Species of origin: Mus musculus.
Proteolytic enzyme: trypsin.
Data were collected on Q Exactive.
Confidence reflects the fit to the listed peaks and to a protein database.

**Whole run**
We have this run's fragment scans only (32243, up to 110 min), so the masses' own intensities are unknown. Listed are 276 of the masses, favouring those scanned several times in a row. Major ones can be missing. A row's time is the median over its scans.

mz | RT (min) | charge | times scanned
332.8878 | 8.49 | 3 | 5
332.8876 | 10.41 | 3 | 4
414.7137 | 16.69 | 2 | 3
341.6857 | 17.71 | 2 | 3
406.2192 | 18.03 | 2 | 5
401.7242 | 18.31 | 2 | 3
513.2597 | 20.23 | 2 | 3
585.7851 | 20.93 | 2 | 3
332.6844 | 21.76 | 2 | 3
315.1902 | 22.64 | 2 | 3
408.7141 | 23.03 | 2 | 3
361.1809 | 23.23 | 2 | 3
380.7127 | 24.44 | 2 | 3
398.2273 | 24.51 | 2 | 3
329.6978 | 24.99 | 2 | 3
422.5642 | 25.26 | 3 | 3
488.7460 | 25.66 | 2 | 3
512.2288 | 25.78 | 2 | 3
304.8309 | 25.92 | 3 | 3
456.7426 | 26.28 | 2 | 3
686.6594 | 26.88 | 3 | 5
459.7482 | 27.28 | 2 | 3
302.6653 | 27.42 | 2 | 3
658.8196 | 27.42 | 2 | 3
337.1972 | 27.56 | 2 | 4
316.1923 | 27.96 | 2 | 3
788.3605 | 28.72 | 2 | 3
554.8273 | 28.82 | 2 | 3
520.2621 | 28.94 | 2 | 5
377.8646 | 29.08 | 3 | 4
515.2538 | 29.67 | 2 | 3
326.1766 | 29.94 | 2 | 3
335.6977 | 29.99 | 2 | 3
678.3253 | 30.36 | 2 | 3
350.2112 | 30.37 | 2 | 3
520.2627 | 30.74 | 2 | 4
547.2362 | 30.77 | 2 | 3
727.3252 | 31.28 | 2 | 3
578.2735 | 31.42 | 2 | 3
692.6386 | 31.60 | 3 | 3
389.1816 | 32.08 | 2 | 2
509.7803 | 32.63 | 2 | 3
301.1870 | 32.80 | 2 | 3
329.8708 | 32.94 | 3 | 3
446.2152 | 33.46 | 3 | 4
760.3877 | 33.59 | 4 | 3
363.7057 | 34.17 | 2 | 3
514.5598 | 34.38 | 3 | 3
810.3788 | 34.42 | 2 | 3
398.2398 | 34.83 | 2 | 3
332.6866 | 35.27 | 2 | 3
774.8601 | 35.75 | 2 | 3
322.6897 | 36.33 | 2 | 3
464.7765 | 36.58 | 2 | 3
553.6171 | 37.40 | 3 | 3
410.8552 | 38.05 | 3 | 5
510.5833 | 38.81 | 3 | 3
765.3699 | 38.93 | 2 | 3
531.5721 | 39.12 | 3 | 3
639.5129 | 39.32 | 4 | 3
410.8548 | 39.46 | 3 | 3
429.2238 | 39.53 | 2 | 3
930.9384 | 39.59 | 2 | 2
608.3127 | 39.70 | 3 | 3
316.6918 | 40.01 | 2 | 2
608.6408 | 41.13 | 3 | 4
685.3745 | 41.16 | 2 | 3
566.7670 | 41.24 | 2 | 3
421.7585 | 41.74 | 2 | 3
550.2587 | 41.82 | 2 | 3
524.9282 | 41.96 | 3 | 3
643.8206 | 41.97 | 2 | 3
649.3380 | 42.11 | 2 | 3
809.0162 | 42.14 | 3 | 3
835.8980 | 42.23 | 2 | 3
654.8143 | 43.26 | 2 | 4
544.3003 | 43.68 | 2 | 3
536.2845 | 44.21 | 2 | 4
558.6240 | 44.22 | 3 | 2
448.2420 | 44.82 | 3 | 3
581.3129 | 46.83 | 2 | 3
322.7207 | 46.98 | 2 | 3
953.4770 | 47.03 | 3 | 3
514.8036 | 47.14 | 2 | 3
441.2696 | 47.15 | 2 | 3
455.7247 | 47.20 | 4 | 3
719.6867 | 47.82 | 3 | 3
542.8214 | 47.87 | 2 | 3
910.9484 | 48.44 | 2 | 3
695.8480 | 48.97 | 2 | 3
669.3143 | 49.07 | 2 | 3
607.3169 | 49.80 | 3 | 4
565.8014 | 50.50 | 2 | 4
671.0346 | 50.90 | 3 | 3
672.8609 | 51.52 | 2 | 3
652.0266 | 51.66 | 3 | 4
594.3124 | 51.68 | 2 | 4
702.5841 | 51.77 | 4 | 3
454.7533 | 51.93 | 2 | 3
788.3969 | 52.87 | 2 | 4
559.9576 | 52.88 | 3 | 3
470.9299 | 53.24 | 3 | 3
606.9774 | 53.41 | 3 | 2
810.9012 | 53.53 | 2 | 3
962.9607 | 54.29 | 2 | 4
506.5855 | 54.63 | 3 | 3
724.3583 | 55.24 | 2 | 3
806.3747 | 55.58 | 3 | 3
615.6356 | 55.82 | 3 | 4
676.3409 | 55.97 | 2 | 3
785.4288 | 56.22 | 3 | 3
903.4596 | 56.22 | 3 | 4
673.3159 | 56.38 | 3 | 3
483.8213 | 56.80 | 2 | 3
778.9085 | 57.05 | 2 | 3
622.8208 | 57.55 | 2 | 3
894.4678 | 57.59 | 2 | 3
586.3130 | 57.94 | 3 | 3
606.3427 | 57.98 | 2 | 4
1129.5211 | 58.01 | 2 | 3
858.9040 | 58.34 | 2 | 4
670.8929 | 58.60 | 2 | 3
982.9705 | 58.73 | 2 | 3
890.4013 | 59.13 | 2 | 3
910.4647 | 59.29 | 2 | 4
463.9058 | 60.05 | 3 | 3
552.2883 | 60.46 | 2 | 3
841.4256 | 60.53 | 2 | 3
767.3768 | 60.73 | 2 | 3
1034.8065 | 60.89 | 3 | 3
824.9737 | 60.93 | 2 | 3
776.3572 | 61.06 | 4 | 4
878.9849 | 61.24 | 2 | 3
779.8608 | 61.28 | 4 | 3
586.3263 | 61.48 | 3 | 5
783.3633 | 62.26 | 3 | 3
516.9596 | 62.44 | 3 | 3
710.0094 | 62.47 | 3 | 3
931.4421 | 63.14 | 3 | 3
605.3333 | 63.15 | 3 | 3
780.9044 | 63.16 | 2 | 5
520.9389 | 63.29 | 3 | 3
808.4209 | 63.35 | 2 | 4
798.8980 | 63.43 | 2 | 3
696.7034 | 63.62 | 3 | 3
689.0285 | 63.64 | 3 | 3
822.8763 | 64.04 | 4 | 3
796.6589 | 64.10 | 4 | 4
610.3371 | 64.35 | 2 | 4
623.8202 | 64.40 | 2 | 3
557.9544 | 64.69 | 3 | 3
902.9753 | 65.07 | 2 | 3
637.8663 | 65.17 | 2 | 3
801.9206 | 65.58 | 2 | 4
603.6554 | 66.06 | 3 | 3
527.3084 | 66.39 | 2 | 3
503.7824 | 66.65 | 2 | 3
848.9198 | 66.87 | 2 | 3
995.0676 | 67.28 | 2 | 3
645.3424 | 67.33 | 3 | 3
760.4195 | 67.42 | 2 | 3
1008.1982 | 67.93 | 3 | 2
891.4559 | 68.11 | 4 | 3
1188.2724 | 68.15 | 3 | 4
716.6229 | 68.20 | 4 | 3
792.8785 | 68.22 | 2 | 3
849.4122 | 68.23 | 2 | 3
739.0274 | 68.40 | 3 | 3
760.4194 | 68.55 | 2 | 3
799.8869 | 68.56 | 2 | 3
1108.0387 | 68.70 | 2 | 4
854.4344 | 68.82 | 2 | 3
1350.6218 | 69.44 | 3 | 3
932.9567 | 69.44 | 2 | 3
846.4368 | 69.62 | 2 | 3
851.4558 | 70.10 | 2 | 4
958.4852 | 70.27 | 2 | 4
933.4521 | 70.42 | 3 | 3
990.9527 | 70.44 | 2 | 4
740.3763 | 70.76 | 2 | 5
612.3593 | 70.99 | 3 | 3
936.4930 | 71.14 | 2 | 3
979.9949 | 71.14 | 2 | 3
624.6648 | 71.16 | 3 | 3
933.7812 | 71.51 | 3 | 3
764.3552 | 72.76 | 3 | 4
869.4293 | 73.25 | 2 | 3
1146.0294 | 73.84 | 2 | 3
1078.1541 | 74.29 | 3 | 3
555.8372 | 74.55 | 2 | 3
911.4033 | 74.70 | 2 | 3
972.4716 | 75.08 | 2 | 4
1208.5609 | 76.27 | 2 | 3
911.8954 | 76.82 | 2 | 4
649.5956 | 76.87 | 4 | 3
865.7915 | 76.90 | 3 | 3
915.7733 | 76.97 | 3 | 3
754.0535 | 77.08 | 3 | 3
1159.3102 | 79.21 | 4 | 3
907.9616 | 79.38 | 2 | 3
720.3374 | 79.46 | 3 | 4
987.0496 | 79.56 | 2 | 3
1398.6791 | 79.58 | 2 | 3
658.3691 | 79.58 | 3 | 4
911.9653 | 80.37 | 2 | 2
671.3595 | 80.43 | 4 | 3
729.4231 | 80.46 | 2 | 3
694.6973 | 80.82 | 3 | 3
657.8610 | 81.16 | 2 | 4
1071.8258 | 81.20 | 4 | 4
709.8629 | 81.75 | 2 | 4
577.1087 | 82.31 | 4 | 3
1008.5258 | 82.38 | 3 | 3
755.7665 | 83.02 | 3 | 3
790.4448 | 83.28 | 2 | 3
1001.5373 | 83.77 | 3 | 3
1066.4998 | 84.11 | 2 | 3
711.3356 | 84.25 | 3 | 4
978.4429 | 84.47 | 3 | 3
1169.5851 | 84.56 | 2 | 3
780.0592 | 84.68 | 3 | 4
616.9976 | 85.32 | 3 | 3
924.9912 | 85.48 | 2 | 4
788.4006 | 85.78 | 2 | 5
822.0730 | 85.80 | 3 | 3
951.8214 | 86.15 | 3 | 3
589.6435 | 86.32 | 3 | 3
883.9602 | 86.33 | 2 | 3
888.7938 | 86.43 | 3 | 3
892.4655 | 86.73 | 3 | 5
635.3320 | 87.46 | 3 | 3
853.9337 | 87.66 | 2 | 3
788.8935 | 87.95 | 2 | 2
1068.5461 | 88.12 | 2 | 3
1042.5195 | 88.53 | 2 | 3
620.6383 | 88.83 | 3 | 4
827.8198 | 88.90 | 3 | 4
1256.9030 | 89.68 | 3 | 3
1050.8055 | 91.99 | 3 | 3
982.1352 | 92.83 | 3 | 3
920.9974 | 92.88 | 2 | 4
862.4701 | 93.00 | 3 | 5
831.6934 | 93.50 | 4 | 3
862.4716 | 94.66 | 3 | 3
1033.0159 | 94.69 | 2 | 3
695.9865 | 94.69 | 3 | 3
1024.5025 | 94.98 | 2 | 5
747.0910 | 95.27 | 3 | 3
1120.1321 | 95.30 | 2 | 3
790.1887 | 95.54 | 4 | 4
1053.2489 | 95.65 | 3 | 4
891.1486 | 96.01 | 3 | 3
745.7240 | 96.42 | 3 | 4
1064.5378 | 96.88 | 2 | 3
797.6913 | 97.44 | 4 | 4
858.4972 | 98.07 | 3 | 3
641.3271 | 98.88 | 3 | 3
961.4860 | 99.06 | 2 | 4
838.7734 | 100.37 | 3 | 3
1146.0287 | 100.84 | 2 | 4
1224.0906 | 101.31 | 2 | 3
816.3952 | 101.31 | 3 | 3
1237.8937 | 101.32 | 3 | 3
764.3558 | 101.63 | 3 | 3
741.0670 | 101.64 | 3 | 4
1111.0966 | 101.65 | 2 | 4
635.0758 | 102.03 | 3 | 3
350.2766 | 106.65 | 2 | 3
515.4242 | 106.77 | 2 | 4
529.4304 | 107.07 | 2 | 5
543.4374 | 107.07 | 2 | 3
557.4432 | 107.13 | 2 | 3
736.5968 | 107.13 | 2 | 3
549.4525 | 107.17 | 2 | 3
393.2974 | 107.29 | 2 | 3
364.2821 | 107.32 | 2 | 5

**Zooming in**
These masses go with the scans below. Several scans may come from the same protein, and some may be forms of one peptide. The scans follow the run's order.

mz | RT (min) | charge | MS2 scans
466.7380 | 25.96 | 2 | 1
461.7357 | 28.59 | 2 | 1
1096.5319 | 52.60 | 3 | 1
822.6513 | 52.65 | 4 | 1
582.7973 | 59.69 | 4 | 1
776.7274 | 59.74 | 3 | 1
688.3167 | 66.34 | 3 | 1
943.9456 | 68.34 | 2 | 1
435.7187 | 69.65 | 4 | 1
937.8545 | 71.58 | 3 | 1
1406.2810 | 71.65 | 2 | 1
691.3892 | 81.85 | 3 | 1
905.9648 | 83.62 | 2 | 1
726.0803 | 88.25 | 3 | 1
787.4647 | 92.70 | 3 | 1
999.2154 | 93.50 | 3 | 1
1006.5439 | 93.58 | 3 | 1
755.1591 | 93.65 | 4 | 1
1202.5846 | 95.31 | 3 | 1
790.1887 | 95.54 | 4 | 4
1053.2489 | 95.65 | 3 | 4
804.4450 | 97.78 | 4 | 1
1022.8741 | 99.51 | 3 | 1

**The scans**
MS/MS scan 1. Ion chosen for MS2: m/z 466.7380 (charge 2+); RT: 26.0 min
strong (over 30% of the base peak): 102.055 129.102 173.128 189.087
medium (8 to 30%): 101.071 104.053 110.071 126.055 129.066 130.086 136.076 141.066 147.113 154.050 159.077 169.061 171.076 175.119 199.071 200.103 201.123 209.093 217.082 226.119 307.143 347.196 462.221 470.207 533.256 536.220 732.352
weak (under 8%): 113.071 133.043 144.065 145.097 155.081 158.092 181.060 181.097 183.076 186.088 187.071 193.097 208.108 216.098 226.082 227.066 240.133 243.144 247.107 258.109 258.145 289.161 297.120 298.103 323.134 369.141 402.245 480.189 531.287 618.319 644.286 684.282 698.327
Ions assigned:
- y(1), 147.113
- y(3), 347.196
- y(4), 462.221
- y(5), 533.256
- y(7), 732.352
- b(2), 201.123
- y(1)-18, 129.102
- y(1)-17, 130.086
- y(2)-18, 258.145
- y(6)-17, 644.286
- a(2), 173.128
- int ADA, 258.109
- Imm-Q, 101.071
- Imm-E, 102.055
ID: SLAQADAEK, 99%
Protein: Plectin (Plec, Q9QXS1)

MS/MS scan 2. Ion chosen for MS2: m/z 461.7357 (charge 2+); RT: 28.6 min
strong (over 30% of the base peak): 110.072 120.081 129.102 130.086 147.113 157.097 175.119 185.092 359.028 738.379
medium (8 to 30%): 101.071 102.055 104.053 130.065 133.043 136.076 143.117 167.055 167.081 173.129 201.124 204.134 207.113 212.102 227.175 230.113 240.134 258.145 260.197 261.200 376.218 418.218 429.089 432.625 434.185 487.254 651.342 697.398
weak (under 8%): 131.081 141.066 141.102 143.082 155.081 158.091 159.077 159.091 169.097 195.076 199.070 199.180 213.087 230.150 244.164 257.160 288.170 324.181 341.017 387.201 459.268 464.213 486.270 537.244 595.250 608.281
Ions assigned:
- y(1), 147.113
- y(3), 376.218
- y(5), 651.342
- y(6), 738.379
- y(7)(2+), 418.218
- b(2), 185.092
- y(1)-18, 129.102
- y(1)-17, 130.086
- y(2)-18, 257.160
- y(2)-17, 258.145
- y(4)-18, 486.270
- y(4)-17, 487.254
- b(2)-18, 167.081
- a(2), 157.097
- int SFQT, 464.213
- Imm-Q, 101.071
- Imm-F, 120.081
ID: SPSFQTQK, 99%
Protein: WAS/WASL-interacting protein family member 3 (Wipf3, P0C7L0)

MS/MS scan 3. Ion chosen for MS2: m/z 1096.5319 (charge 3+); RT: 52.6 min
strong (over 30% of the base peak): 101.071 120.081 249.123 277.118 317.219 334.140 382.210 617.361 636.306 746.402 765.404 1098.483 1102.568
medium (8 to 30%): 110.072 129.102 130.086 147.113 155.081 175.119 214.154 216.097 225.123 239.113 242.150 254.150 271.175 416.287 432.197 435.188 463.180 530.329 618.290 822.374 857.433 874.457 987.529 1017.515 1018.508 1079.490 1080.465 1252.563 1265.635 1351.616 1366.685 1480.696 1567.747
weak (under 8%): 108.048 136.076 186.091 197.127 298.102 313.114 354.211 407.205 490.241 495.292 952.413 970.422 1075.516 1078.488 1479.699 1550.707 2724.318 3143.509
Ions assigned:
- y(1), 147.113
- y(3), 317.219
- y(4), 416.287
- y(5), 530.329
- y(6), 617.361
- y(7), 746.402
- y(8), 874.457
- y(9), 987.529
- y(10), 1102.568
- y(11), 1265.635
- y(12), 1366.685
- y(14), 1567.747
- y(18)(2+), 1018.508
- b(2), 277.118
- b(3), 334.140
- b(4), 463.180
- b(8)(2+), 435.188
- b(9), 970.422
- b(10), 1098.483
- b(12), 1252.563
- b(13), 1351.616
- b(14), 1479.699
- y(1)-18, 129.102
- y(1)-17, 130.086
- y(8)-17, 857.433
- y(14)-17, 1550.707
- b(9)-18, 952.413
- b(10)-18, 1080.465
- a(2), 249.123
- int PG, 155.081
- int QL-28, 214.154
- int QS, 216.097
- int TH, 239.113
- int QL, 242.150
- int PGV, 254.150
- int QPGV, 382.210
- int PATH, 407.205
- int PGVQL, 495.292
- int PATHTQ, 636.306
- Imm-Q, 101.071
- Imm-H, 110.072
- Imm-F, 120.081
- Imm-Y, 136.076
ID: FEGEPATHTQPGVQLQSNTYDLQESNVGLK, 99%
Protein: Septin-6 (Septin6, Q9R1T4)

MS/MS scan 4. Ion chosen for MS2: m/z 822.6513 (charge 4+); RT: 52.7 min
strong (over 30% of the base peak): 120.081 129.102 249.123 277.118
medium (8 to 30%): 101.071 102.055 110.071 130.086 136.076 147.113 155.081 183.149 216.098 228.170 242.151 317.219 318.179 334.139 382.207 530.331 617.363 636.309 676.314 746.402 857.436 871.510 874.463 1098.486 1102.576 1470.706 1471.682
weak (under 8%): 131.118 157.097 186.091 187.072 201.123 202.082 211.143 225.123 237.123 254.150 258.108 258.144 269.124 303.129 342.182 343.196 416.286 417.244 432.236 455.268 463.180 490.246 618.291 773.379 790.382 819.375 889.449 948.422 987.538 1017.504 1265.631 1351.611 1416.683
The same neutral mass as scan 3, at another charge and at about the same time. Shared peaks include scan 3's y(4), y(5), y(6), y(7), y(8), y(9), y(10) and y(11).
Ions assigned:
- y(1), 147.113
- y(3), 317.219
- y(4), 416.286
- y(5), 530.331
- y(6), 617.363
- y(7), 746.402
- y(8), 874.463
- y(9), 987.538
- y(10), 1102.576
- y(11), 1265.631
- b(2), 277.118
- b(3), 334.139
- b(4), 463.180
- b(10), 1098.486
- b(13), 1351.611
- b(13)(2+), 676.314
- y(1)-18, 129.102
- y(1)-17, 130.086
- y(8)-17, 857.436
- a(2), 249.123
- int PG, 155.081
- int GV, 157.097
- int EG, 187.072
- int SN, 202.082
- int QS, 216.098
- int QL, 242.151
- int PGV, 254.150
- int QE, 258.108
- int SNT, 303.129
- int QPGV, 382.207
- int PATHTQ, 636.309
- Imm-Q, 101.071
- Imm-E, 102.055
- Imm-H, 110.071
- Imm-F, 120.081
- Imm-Y, 136.076
ID: FEGEPATHTQPGVQLQSNTYDLQESNVGLK, 99%
Protein: Septin-6 (Septin6, Q9R1T4)

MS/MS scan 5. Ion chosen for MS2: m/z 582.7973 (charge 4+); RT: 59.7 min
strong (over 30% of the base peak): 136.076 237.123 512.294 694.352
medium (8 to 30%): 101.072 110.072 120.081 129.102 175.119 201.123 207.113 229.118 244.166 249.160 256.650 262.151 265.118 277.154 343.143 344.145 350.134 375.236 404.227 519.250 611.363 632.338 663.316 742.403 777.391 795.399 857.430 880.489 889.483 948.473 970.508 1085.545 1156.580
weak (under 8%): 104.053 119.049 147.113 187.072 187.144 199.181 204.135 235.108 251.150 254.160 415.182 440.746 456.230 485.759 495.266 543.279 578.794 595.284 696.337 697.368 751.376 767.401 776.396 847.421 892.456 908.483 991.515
Ions assigned:
- y(1), 175.119
- y(2), 262.151
- y(3), 375.236
- y(4), 512.294
- y(4)(2+), 256.650
- y(5), 611.363
- y(6), 742.403
- y(7), 857.430
- y(8), 970.508
- y(8)(2+), 485.759
- y(9), 1085.545
- y(9)(2+), 543.279
- y(10), 1156.580
- y(10)(2+), 578.794
- b(6), 694.352
- b(7), 795.399
- b(8), 908.483
- y(4)-17, 495.266
- b(7)-18, 777.391
- b(9)-18, 991.515
- a(7), 767.401
- a(8), 880.489
- int AD, 187.072
- int LS, 201.123
- int YA-28, 207.113
- int DL, 229.118
- int YA, 235.108
- int TY-28, 237.123
- int HL, 251.150
- int PR, 254.160
- int TY, 265.118
- int DLD, 344.145
- int YAD, 350.134
- int ADLD, 415.182
- int PRPED, 595.284
- Imm-M, 104.053
- Imm-H, 110.072
- Imm-Y, 136.076
ID: VPRPEDTLTYADLDMVHLSR, 99%
Protein: Tyrosine-protein phosphatase non-receptor type substrate 1 (Sirpa, P97797)

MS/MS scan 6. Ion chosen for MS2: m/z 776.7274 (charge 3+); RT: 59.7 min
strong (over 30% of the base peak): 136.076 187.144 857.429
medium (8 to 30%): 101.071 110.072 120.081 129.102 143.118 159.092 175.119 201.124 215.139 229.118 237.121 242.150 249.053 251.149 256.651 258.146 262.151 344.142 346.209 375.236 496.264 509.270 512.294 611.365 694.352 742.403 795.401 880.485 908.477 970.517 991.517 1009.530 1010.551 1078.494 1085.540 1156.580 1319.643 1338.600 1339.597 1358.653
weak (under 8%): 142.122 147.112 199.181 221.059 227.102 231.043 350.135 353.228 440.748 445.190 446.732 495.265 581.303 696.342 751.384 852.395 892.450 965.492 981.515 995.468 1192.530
The same neutral mass as scan 5, in a different charge state and at about the same time. Shared peaks include that scan's y(4), y(4)(2+), y(5), y(6), y(7), y(8), y(9) and y(10).
Ions assigned:
- y(1), 175.119
- y(2), 262.151
- y(3), 375.236
- y(4), 512.294
- y(4)(2+), 256.651
- y(5), 611.365
- y(6), 742.403
- y(7), 857.429
- y(8), 970.517
- y(9), 1085.540
- y(10), 1156.580
- y(11), 1319.643
- b(3), 353.228
- b(6), 694.352
- b(7), 795.401
- b(8), 908.477
- b(9), 1009.530
- b(12), 1358.653
- y(4)-17, 495.265
- b(9)-18, 991.517
- b(9)-18(2+), 496.264
- a(8), 880.485
- int TL-28, 187.144
- int LS, 201.124
- int TL, 215.139
- int PE, 227.102
- int DL, 229.118
- int HL, 251.149
- int DLD, 344.142
- int YAD, 350.135
- Imm-H, 110.072
- Imm-Y, 136.076
ID: VPRPEDTLTYADLDMVHLSR, 99%
Protein: Tyrosine-protein phosphatase non-receptor type substrate 1 (Sirpa, P97797)

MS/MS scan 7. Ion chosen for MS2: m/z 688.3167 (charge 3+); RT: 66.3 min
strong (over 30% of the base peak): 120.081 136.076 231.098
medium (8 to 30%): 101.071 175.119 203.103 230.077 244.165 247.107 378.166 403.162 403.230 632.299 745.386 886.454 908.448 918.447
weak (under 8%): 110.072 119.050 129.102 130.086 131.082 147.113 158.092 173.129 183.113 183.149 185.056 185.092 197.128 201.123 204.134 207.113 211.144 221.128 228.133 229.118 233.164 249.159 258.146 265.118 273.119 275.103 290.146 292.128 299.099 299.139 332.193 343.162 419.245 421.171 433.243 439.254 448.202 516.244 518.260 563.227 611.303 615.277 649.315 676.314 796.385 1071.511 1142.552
Ions assigned:
- y(1), 175.119
- y(2), 290.146
- y(3), 403.230
- y(4), 518.260
- y(5), 632.299
- y(6), 745.386
- y(7), 908.448
- y(8), 1071.511
- y(9), 1142.552
- b(3), 421.171
- y(1)-17, 158.092
- y(2)-17, 273.119
- y(5)-17, 615.277
- b(2)-18, 275.103
- b(3)-18, 403.162
- b(4)-18, 516.244
- a(2), 265.118
- int DL-28, 201.123
- int LN, 228.133
- int DL, 229.118
- int ND, 230.077
- int YQ, 292.128
- int LND, 343.162
- Imm-Q, 101.071
- Imm-Y, 136.076
ID: EYQLNDSAAYYLNDLDR, 99%
Protein: Guanine nucleotide-binding protein G(i) subunit alpha-1 (Gnai1, B2RSH2) (or a close relative)
Likely also present: TEFIPLLDGDEK (2+, m/z 688.85): y(1) 147.113, b(2) 231.098, b(3) 378.166, y(4) 448.202, y(5) 563.227, y(6) 676.314, y(8) 886.454

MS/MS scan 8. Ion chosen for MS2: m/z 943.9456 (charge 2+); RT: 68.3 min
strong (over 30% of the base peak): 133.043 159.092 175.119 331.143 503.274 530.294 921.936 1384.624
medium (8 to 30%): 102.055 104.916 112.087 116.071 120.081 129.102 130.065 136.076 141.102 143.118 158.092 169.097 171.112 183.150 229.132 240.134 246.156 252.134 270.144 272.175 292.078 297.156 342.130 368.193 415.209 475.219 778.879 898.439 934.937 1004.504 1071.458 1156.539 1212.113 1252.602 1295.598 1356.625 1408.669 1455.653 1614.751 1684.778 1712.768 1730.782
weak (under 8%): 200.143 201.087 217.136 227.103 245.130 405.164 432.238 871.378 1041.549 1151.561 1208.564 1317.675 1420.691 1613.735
Ions assigned:
- y(1), 175.119
- y(2), 246.156
- y(3), 432.238
- y(4), 503.274
- y(14)(2+), 778.879
- b(2), 171.112
- b(3), 331.143
- b(13), 1384.624
- b(14), 1455.653
- b(16), 1712.768
- y(1)-17, 158.092
- y(2)-17, 229.132
- y(3)-17, 415.209
- y(11)-17, 1208.564
- y(12)-17, 1295.598
- y(13)-17, 1408.669
- a(2), 143.118
- a(13), 1356.625
- a(16), 1684.778
- parent-18(2+), 934.937
- int ML-28, 217.136
- int ML, 245.130
- int C(cam)M, 292.078
- int C(cam)ML, 405.164
- Imm-R-17, 112.087
- Imm-C(cam), 133.043
- Imm-W, 159.092
ID: AVC(cam)MLSNTTAIAEAWAR with a sodium ion in place of a proton (+21.982 Da); the site is not settled, 40% or none of these, 60%
Protein: Tubulin alpha-1A chain (Tuba1a, P68369) (or a close relative), if the peptide is right

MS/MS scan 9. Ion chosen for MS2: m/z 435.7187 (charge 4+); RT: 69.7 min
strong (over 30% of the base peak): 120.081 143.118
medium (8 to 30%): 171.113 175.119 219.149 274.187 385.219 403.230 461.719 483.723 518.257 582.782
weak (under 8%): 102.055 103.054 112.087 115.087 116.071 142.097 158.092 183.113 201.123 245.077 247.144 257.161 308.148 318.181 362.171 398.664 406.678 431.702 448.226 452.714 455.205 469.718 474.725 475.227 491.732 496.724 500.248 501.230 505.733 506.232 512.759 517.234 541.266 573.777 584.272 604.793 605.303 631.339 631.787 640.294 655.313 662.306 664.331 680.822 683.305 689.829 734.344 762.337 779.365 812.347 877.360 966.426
Ions assigned:
- y(1), 175.119
- y(2), 274.187
- y(3), 403.230
- y(4), 518.257
- y(5), 631.339
- y(11)(2+), 662.306
- b(2), 171.113
- b(3), 318.181
- b(6), 683.305
- b(7), 812.347
- y(1)-17, 158.092
- y(2)-17, 257.161
- y(3)-18, 385.219
- y(4)-18, 500.248
- y(4)-17, 501.230
- a(2), 143.118
- a(6), 655.313
- int TV-18, 183.113
- int TV, 201.123
- int VF-28, 219.149
- int DE, 245.077
- int VF, 247.144
- Imm-E, 102.055
- Imm-R-17, 112.087
- Imm-F, 120.081
ID: AVFVDLEPTVIDEVR, carrying a calcium ion in place of two protons (+37.947 Da) at an undetermined site, 90%
Protein: Tubulin alpha-1A chain (Tuba1a, P68369) (or a close relative)

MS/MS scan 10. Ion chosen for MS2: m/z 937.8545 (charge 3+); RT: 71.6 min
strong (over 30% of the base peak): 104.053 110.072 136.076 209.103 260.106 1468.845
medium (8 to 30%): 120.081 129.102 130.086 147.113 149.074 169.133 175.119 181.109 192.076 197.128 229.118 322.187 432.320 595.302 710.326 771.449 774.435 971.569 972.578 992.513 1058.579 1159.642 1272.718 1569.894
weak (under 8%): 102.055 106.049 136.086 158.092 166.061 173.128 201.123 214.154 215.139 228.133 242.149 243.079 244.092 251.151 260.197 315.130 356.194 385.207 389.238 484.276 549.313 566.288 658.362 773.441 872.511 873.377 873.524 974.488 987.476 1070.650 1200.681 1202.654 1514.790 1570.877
Ions assigned:
- y(1), 175.119
- y(6), 658.362
- y(7), 771.449
- y(9), 971.569
- y(11), 1159.642
- y(12), 1272.718
- y(14), 1468.845
- y(15), 1569.894
- b(2), 209.103
- b(3), 322.187
- b(5), 549.313
- b(9), 992.513
- y(1)-17, 158.092
- a(2), 181.109
- int PV-28, 169.133
- int SI-28, 173.128
- int PV, 197.128
- int SI, 201.123
- int IQ-28, 214.154
- int LT, 215.139
- int IN, 228.133
- int IQ, 242.149
- int QD, 244.092
- int HI, 251.151
- int NIQ, 356.194
- Imm-H, 110.072
- y(9) 13C, 972.578
ID: AHINIQDSIHLTPVLTSSILNQIAGR, 99%
Protein: Serine racemase (Srr, Q9QZX7)
Likely also present: MQVNAEEVVVGDLVEIK (2+, m/z 936.49): y(1) 147.113, b(2) 260.106, y(2) 260.197, y(3) 389.238, y(7) 773.441, y(8) 872.511, y(10) 1070.650

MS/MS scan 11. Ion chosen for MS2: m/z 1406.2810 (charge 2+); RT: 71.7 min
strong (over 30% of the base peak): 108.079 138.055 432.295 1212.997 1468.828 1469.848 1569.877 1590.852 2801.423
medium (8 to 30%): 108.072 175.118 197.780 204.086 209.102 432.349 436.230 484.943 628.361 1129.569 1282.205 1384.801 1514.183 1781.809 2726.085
Same neutral mass as scan 10, at another charge and at about the same time. The peaks in common include that scan's b(2), y(1), y(14) and y(15).
Ions assigned:
- y(1), 175.118
- y(14), 1468.828
- y(15), 1569.877
- b(2), 209.102
- b(4), 436.230
- b(10), 1129.569
- b(24)-17(2+), 1282.205
ID: AHINIQDSIHLTPVLTSSILNQIAGR, 60% or none of these, 40%
Protein: Serine racemase (Srr, Q9QZX7), if the peptide is right

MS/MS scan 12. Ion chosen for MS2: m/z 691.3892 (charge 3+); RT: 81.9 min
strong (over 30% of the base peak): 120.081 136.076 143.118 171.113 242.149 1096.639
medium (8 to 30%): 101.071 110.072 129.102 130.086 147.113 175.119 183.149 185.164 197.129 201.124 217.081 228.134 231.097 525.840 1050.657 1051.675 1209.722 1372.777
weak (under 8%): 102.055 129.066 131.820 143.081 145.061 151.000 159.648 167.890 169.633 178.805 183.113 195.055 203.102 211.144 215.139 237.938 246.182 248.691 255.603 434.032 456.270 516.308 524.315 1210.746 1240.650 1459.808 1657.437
Ions assigned:
- y(1), 147.113
- y(2), 246.182
- y(3)(2+), 197.129
- y(9), 1096.639
- y(10), 1209.722
- y(11), 1372.777
- y(12), 1459.808
- b(2), 171.113
- b(3), 242.149
- y(1)-18, 129.102
- y(1)-17, 130.086
- a(2), 143.118
- int AA, 143.081
- int GS, 145.061
- int LS-18, 183.113
- int LS, 201.124
- int AVG, 228.134
- Imm-Q, 101.071
- Imm-F, 120.081
- Imm-Y, 136.076
ID: VAAVGSQSYLSSILRFFVK, 99%
Protein: Phosphofurin acidic cluster sorting protein 1 (Pacs1, Q8K212)

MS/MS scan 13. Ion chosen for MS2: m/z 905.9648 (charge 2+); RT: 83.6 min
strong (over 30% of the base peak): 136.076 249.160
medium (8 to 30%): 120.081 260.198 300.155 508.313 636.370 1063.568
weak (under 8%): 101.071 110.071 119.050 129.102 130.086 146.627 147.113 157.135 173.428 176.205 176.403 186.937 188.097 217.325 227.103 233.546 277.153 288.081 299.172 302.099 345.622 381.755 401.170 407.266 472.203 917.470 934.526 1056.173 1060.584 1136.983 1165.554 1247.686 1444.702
Ions assigned:
- y(1), 147.113
- y(2), 260.198
- y(3), 407.266
- y(4), 508.313
- y(5), 636.370
- y(8), 934.526
- y(9), 1063.568
- y(11), 1247.686
- b(2), 277.153
- y(1)-18, 129.102
- y(1)-17, 130.086
- a(2), 249.160
- int GDD, 288.081
- int NAL, 299.172
- int DAL, 300.155
- int DDA, 302.099
- Imm-Q, 101.071
- Imm-F, 120.081
- Imm-Y, 136.076
ID: LYGDDALENALQTFIK, 99%
Protein: Exportin-7 (Xpo7, Q9EPK7)

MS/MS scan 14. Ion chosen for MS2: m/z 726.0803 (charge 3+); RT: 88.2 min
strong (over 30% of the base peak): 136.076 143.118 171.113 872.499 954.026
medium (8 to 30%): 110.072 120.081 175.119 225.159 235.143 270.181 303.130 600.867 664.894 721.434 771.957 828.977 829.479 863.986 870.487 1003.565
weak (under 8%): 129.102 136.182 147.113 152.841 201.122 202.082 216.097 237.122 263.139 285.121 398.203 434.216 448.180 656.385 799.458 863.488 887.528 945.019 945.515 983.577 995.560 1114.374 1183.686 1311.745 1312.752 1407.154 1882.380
Ions assigned:
- y(1), 175.119
- y(4), 434.216
- y(8), 887.528
- y(11)(2+), 600.867
- y(12)(2+), 664.894
- y(13)(2+), 721.434
- y(14)(2+), 771.957
- y(15)(2+), 828.977
- y(16)(2+), 872.499
- y(17)(2+), 954.026
- y(18)(2+), 1003.565
- b(2), 171.113
- b(3), 270.181
- y(7)-17, 799.458
- y(8)-17, 870.487
- y(9)-17, 983.577
- y(11)-17, 1183.686
- y(12)-17, 1311.745
- y(12)-17(2+), 656.385
- y(16)-17(2+), 863.986
- y(17)-18(2+), 945.019
- y(17)-17(2+), 945.515
- b(16)-17(2+), 863.488
- a(2), 143.118
- int SI, 201.122
- int SN, 202.082
- int NT, 216.097
- int VY-28, 235.143
- int VY, 263.139
- int SNT-18, 285.121
- int SNT, 303.130
- Imm-Y, 136.076
- y(15)(2+) 13C, 829.479
- y(12)-17 13C, 1312.752
ID: AVVYSNTIQSIIAIIRAMGR, 99%
Protein: Guanine nucleotide-binding protein G(i) subunit alpha-1 (Gnai1, B2RSH2)

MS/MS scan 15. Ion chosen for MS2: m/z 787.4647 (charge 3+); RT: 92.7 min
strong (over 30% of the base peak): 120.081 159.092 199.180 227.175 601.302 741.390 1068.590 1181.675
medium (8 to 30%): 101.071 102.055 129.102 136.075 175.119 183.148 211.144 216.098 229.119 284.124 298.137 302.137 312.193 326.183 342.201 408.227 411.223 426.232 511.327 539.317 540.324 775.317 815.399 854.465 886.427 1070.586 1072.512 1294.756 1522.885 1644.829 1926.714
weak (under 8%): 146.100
Ions assigned:
- y(6), 741.390
- y(7), 854.465
- y(9), 1068.590
- y(10), 1181.675
- y(11), 1294.756
- b(2), 227.175
- b(3), 342.201
- y(1)-18, 129.102
- b(4)-18, 411.223
- a(2), 199.180
- int PL-28, 183.148
- int PL, 211.144
- int PLTN, 426.232
- int PLTNL, 539.317
- Imm-Y, 136.075
ID: LIDSVPLTNLLLTLLSTSYRK, 90%
Protein: E3 ubiquitin-protein ligase UBR4 (Ubr4, A2AN08)

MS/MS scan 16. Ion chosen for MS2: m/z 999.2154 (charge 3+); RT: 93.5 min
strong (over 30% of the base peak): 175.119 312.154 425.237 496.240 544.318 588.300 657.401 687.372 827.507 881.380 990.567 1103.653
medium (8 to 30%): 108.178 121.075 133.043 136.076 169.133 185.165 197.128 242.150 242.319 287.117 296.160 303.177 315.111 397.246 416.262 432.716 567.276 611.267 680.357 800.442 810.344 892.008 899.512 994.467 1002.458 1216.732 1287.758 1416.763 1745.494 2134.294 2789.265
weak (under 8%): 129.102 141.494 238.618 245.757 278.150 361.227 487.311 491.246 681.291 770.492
Ions assigned:
- y(1), 175.119
- y(2), 303.177
- y(3), 416.262
- y(4), 544.318
- y(5), 657.401
- y(6), 770.492
- y(7), 827.507
- y(8), 990.567
- y(9), 1103.653
- y(10), 1216.732
- y(11), 1287.758
- y(16)(2+), 892.008
- b(7), 800.442
- b(8), 899.512
- a(2), 185.165
- int VP-28, 169.133
- int VP, 197.128
- int LQ, 242.150
- int PPT-18, 278.150
- int PPT, 296.160
- int PVD, 312.154
- int PGC(cam), 315.111
- int PVDI, 425.237
- int VDIY, 491.246
- int PPTAE, 496.240
- int PPTAEA, 567.276
- int PVDIY, 588.300
- int PVDIYV, 687.372
- Imm-C(cam), 133.043
- Imm-Y, 136.076
ID: IVPVDIYVPGC(cam)PPTAEALLYGILQLQR, 98%
Protein: NADH dehydrogenase [ubiquinone] iron-sulfur protein 7, mitochondrial (Ndufs7, Q9DC70)

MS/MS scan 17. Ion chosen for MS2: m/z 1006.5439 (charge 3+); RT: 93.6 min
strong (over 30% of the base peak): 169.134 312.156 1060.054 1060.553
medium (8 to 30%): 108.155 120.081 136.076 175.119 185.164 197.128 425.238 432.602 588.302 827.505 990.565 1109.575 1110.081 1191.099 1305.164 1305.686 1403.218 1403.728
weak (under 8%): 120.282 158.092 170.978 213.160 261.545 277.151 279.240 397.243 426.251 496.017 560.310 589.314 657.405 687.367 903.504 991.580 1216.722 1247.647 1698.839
Ions assigned:
- y(1), 175.119
- y(5), 657.405
- y(7), 827.505
- y(8), 990.565
- y(10), 1216.722
- y(19)(2+), 1060.054
- y(20)(2+), 1109.575
- y(21)(2+), 1191.099
- y(22)(2+), 1247.647
- y(23)(2+), 1305.164
- y(25)(2+), 1403.218
- b(2), 213.160
- y(1)-17, 158.092
- a(2), 185.164
- int PVDI, 425.238
- int PVDIYV, 687.367
- Imm-Y, 136.076
- y(19)(2+) 13C, 1060.553
- y(20)(2+) 13C, 1110.081
- y(25)(2+) 13C, 1403.728
ID: IVPVDIYVPGC(cam)PPTAEALLYGILQLQR and a sodium ion in place of a proton (+21.982 Da), position not fixed by the fragments, 40% or none of these, 60%
Protein: NADH dehydrogenase [ubiquinone] iron-sulfur protein 7, mitochondrial (Ndufs7, Q9DC70), if the peptide is right

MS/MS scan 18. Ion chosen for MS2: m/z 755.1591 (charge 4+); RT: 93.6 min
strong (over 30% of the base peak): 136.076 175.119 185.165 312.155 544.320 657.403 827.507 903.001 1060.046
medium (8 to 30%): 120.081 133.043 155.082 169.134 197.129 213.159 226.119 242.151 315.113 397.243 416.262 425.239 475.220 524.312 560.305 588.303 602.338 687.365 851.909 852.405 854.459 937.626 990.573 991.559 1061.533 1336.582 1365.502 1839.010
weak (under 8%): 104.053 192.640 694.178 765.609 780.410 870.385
Ions assigned:
- y(1), 175.119
- y(3), 416.262
- y(4), 544.320
- y(5), 657.403
- y(7), 827.507
- y(8), 990.573
- y(16)(2+), 903.001
- y(19)(2+), 1060.046
- b(2), 213.159
- b(5), 524.312
- a(2), 185.165
- int PG, 155.082
- int VP-28, 169.134
- int VP, 197.129
- int LQ, 242.151
- int PVD, 312.155
- int PGC(cam), 315.113
- int PVDI, 425.239
- int PVDIY, 588.303
- Imm-C(cam), 133.043
- Imm-Y, 136.076
ID: IVPVDIYVPGC(cam)PPTAEALLYGILQLQR with a sodium ion in place of a proton (+21.982 Da) (unlocalised), 40% or none of these, 60%
Protein: NADH dehydrogenase [ubiquinone] iron-sulfur protein 7, mitochondrial (Ndufs7, Q9DC70), if the peptide is right

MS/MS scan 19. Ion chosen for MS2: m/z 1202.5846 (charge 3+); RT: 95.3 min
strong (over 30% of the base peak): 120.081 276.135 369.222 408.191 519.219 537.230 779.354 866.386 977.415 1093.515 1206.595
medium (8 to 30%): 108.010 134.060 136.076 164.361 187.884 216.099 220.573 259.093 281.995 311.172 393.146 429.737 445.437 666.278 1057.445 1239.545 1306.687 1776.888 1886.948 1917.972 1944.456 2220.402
Ions assigned:
- y(3), 408.191
- y(4), 537.230
- y(5), 666.278
- y(6), 779.354
- y(7), 866.386
- y(9), 1093.515
- y(10), 1206.595
- b(12), 1239.545
- y(4)-18, 519.219
- y(8)-17, 977.415
- int EE, 259.093
- Imm-F, 120.081
- Imm-Y, 136.076
ID: LSSANTSYLMGNLEEISSFQQVLVQSLEEC(cam)TK, 90%
Protein: Rho guanine nucleotide exchange factor 7 (Arhgef7, Q9ES28)

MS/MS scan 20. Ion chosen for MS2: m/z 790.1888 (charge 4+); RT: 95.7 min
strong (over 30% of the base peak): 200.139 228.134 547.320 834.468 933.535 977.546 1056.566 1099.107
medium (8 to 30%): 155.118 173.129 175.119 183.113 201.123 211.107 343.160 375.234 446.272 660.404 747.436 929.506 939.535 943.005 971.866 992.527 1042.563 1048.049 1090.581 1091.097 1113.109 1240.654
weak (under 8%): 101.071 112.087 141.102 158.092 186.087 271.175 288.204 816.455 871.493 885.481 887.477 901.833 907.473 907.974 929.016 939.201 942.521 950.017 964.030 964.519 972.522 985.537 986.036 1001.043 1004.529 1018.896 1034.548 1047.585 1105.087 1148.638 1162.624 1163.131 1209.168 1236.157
Ions assigned:
- y(1), 175.119
- y(2), 288.204
- y(3), 375.234
- y(4), 446.272
- y(5), 547.320
- y(6), 660.404
- y(7), 747.436
- y(8), 834.468
- y(9), 933.535
- y(22)(2+), 1209.168
- y(25)(3+), 939.201
- y(26)(3+), 977.546
- b(2), 228.134
- b(3), 343.160
- b(15)(2+), 907.473
- b(16)(2+), 964.030
- b(17)(2+), 992.527
- b(18)(2+), 1056.566
- b(19)(2+), 1113.109
- b(20)(2+), 1162.624
- y(1)-17, 158.092
- y(2)-17, 271.175
- y(8)-18, 816.455
- b(2)-17, 211.107
- b(18)-17(2+), 1048.049
- b(22)-18(2+), 1240.654
- a(2), 200.139
- int SI-28, 173.129
- int SI-18, 183.113
- int GQ, 186.087
- int SI, 201.123
- Imm-Q, 101.071
- Imm-R-17, 112.087
- b(15)(2+) 13C, 907.974
- y(25)(3+) 13C, 939.535
- b(20)(2+) 13C, 1163.131
ID: NLDIERPTYTNLNRLIGQIVSSITASLR, 99%
Protein: Tubulin alpha-1A chain (Tuba1a, P68369) (or a close relative)

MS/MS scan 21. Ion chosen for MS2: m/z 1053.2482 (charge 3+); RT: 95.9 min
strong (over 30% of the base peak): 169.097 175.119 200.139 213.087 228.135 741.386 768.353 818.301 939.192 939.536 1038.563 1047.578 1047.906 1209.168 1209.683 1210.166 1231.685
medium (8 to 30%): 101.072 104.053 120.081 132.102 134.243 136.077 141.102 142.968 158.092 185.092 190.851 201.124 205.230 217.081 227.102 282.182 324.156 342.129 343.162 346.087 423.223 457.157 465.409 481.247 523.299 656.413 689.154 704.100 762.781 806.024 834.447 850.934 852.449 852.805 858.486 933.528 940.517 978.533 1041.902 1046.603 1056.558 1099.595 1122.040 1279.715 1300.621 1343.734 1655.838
Same neutral mass as scan 20, in a different charge state and at about the same time. Recurring here: that scan's b(2), b(3), b(18)(2+), y(1), y(9), y(22)(2+) and y(25)(3+).
Ions assigned:
- y(1), 175.119
- y(8), 834.447
- y(9), 933.528
- y(10), 1046.603
- y(12), 1231.685
- y(22)(2+), 1209.168
- y(25)(3+), 939.192
- b(2), 228.135
- b(3), 343.162
- b(6), 741.386
- b(14)(2+), 850.934
- b(18)(2+), 1056.558
- y(1)-17, 158.092
- b(11)-17, 1300.621
- a(2), 200.139
- parent-17(3+), 1047.578
- Imm-Q, 101.072
- Imm-Y, 136.077
- parent-17(3+) 13C, 1047.906
ID: NLDIERPTYTNLNRLIGQIVSSITASLR, 90%
Protein: Tubulin alpha-1A chain (Tuba1a, P68369) (or a close relative)

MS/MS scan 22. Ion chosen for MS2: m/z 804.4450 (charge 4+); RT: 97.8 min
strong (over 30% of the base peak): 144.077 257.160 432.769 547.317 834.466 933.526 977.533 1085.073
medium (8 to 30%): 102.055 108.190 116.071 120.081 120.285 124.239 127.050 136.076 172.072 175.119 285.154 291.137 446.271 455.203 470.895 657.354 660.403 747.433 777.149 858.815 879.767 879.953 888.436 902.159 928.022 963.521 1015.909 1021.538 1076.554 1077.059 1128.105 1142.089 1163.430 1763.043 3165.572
Ions assigned:
- y(1), 175.119
- y(4), 446.271
- y(5), 547.317
- y(6), 660.403
- y(7), 747.433
- y(8), 834.466
- y(9), 933.526
- y(26)(3+), 977.533
- b(1), 172.072
- b(2), 285.154
- b(18)(2+), 1085.073
- b(18)-17(2+), 1076.554
- a(1), 144.077
- a(2), 257.160
- Imm-E, 102.055
- Imm-Y, 136.076
- b(18)-17(2+) 13C, 1077.059
ID: (cam)-NLDIERPTYTNLNRLIGQIVSSITASLR, 35% or none of these, 65%
Protein: Tubulin alpha-1A chain (Tuba1a, P68369) (or a close relative), if the peptide is right

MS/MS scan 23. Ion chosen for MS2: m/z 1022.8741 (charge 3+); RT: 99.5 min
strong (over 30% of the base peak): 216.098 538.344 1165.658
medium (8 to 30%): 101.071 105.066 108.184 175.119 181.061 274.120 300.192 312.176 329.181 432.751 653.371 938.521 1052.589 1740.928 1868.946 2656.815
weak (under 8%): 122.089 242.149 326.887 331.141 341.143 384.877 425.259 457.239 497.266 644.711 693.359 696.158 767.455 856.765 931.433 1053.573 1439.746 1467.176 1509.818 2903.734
Ions assigned:
- y(1), 175.119
- y(2), 312.176
- y(3), 425.259
- y(4), 538.344
- y(5), 653.371
- y(9), 1052.589
- y(10), 1165.658
- y(13), 1509.818
- b(2), 216.098
- b(3), 329.181
- b(4), 457.239
- int QL, 242.149
- int LC(cam), 274.120
- int SVL, 300.192
- int LC(cam)G, 331.141
- Imm-Q, 101.071
ID: SQLQSVLLC(cam)GIETQAC(cam)ILNTALDLLHR, 90%
Protein: Isochorismatase domain-containing protein 2A (Isoc2a, P85094)

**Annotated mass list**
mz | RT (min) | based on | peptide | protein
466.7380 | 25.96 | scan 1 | SLAQADAEK | Plec
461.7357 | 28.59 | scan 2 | SPSFQTQK | Wipf3
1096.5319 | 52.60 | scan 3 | FEGEPATHTQPGVQLQSNTYDLQESNVGLK | Septin6
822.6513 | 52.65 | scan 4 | FEGEPATHTQPGVQLQSNTYDLQESNVGLK | Septin6
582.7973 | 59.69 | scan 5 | VPRPEDTLTYADLDMVHLSR | Sirpa
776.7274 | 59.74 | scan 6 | VPRPEDTLTYADLDMVHLSR | Sirpa
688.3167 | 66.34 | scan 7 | EYQLNDSAAYYLNDLDR | Gnai1 (or a close relative)
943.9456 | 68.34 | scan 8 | AVC(cam)MLSNTTAIAEAWAR plus a sodium ion in place of a proton (+21.982 Da), site not determined (only a guess) | Tuba1a (or a close relative), if the peptide is right
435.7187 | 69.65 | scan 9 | AVFVDLEPTVIDEVR and a calcium ion in place of two protons (+37.947 Da), position not fixed by the fragments | Tuba1a (or a close relative)
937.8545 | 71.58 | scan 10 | AHINIQDSIHLTPVLTSSILNQIAGR | Srr
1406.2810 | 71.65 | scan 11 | AHINIQDSIHLTPVLTSSILNQIAGR (uncertain) | Srr, if the peptide is right
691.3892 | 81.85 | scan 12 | VAAVGSQSYLSSILRFFVK | Pacs1
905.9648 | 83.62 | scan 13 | LYGDDALENALQTFIK | Xpo7
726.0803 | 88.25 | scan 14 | AVVYSNTIQSIIAIIRAMGR | Gnai1
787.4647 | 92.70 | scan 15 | LIDSVPLTNLLLTLLSTSYRK | Ubr4
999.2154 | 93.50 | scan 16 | IVPVDIYVPGC(cam)PPTAEALLYGILQLQR | Ndufs7
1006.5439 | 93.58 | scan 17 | IVPVDIYVPGC(cam)PPTAEALLYGILQLQR, carrying a sodium ion in place of a proton (+21.982 Da) at an undetermined site (only a guess) | Ndufs7, if the peptide is right
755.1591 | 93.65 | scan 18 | IVPVDIYVPGC(cam)PPTAEALLYGILQLQR with a sodium ion in place of a proton (+21.982 Da); the site is not settled (only a guess) | Ndufs7, if the peptide is right
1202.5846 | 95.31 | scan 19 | LSSANTSYLMGNLEEISSFQQVLVQSLEEC(cam)TK | Arhgef7
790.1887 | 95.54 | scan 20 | NLDIERPTYTNLNRLIGQIVSSITASLR | Tuba1a (or a close relative)
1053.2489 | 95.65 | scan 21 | NLDIERPTYTNLNRLIGQIVSSITASLR | Tuba1a (or a close relative)
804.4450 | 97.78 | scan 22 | (cam)-NLDIERPTYTNLNRLIGQIVSSITASLR (only a guess) | Tuba1a (or a close relative), if the peptide is right
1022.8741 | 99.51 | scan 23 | SQLQSVLLC(cam)GIETQAC(cam)ILNTALDLLHR | Isoc2a

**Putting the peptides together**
- Scans 7 and 14: 2 peptides of Guanine nucleotide-binding protein G(i) subunit alpha-1 (Gnai1, B2RSH2). These scans cover residues 71-90 and 145-161 of its 354 residues. 1 of the peptides could also come from a close relative.
- Scans 9, 20 and 21: 2 peptides of Tubulin alpha-1A chain (Tuba1a, P68369). These scans cover residues 65-79 and 216-243 of its 451 residues. Each could also come from a close relative. Scans 8 and 22 may belong here too.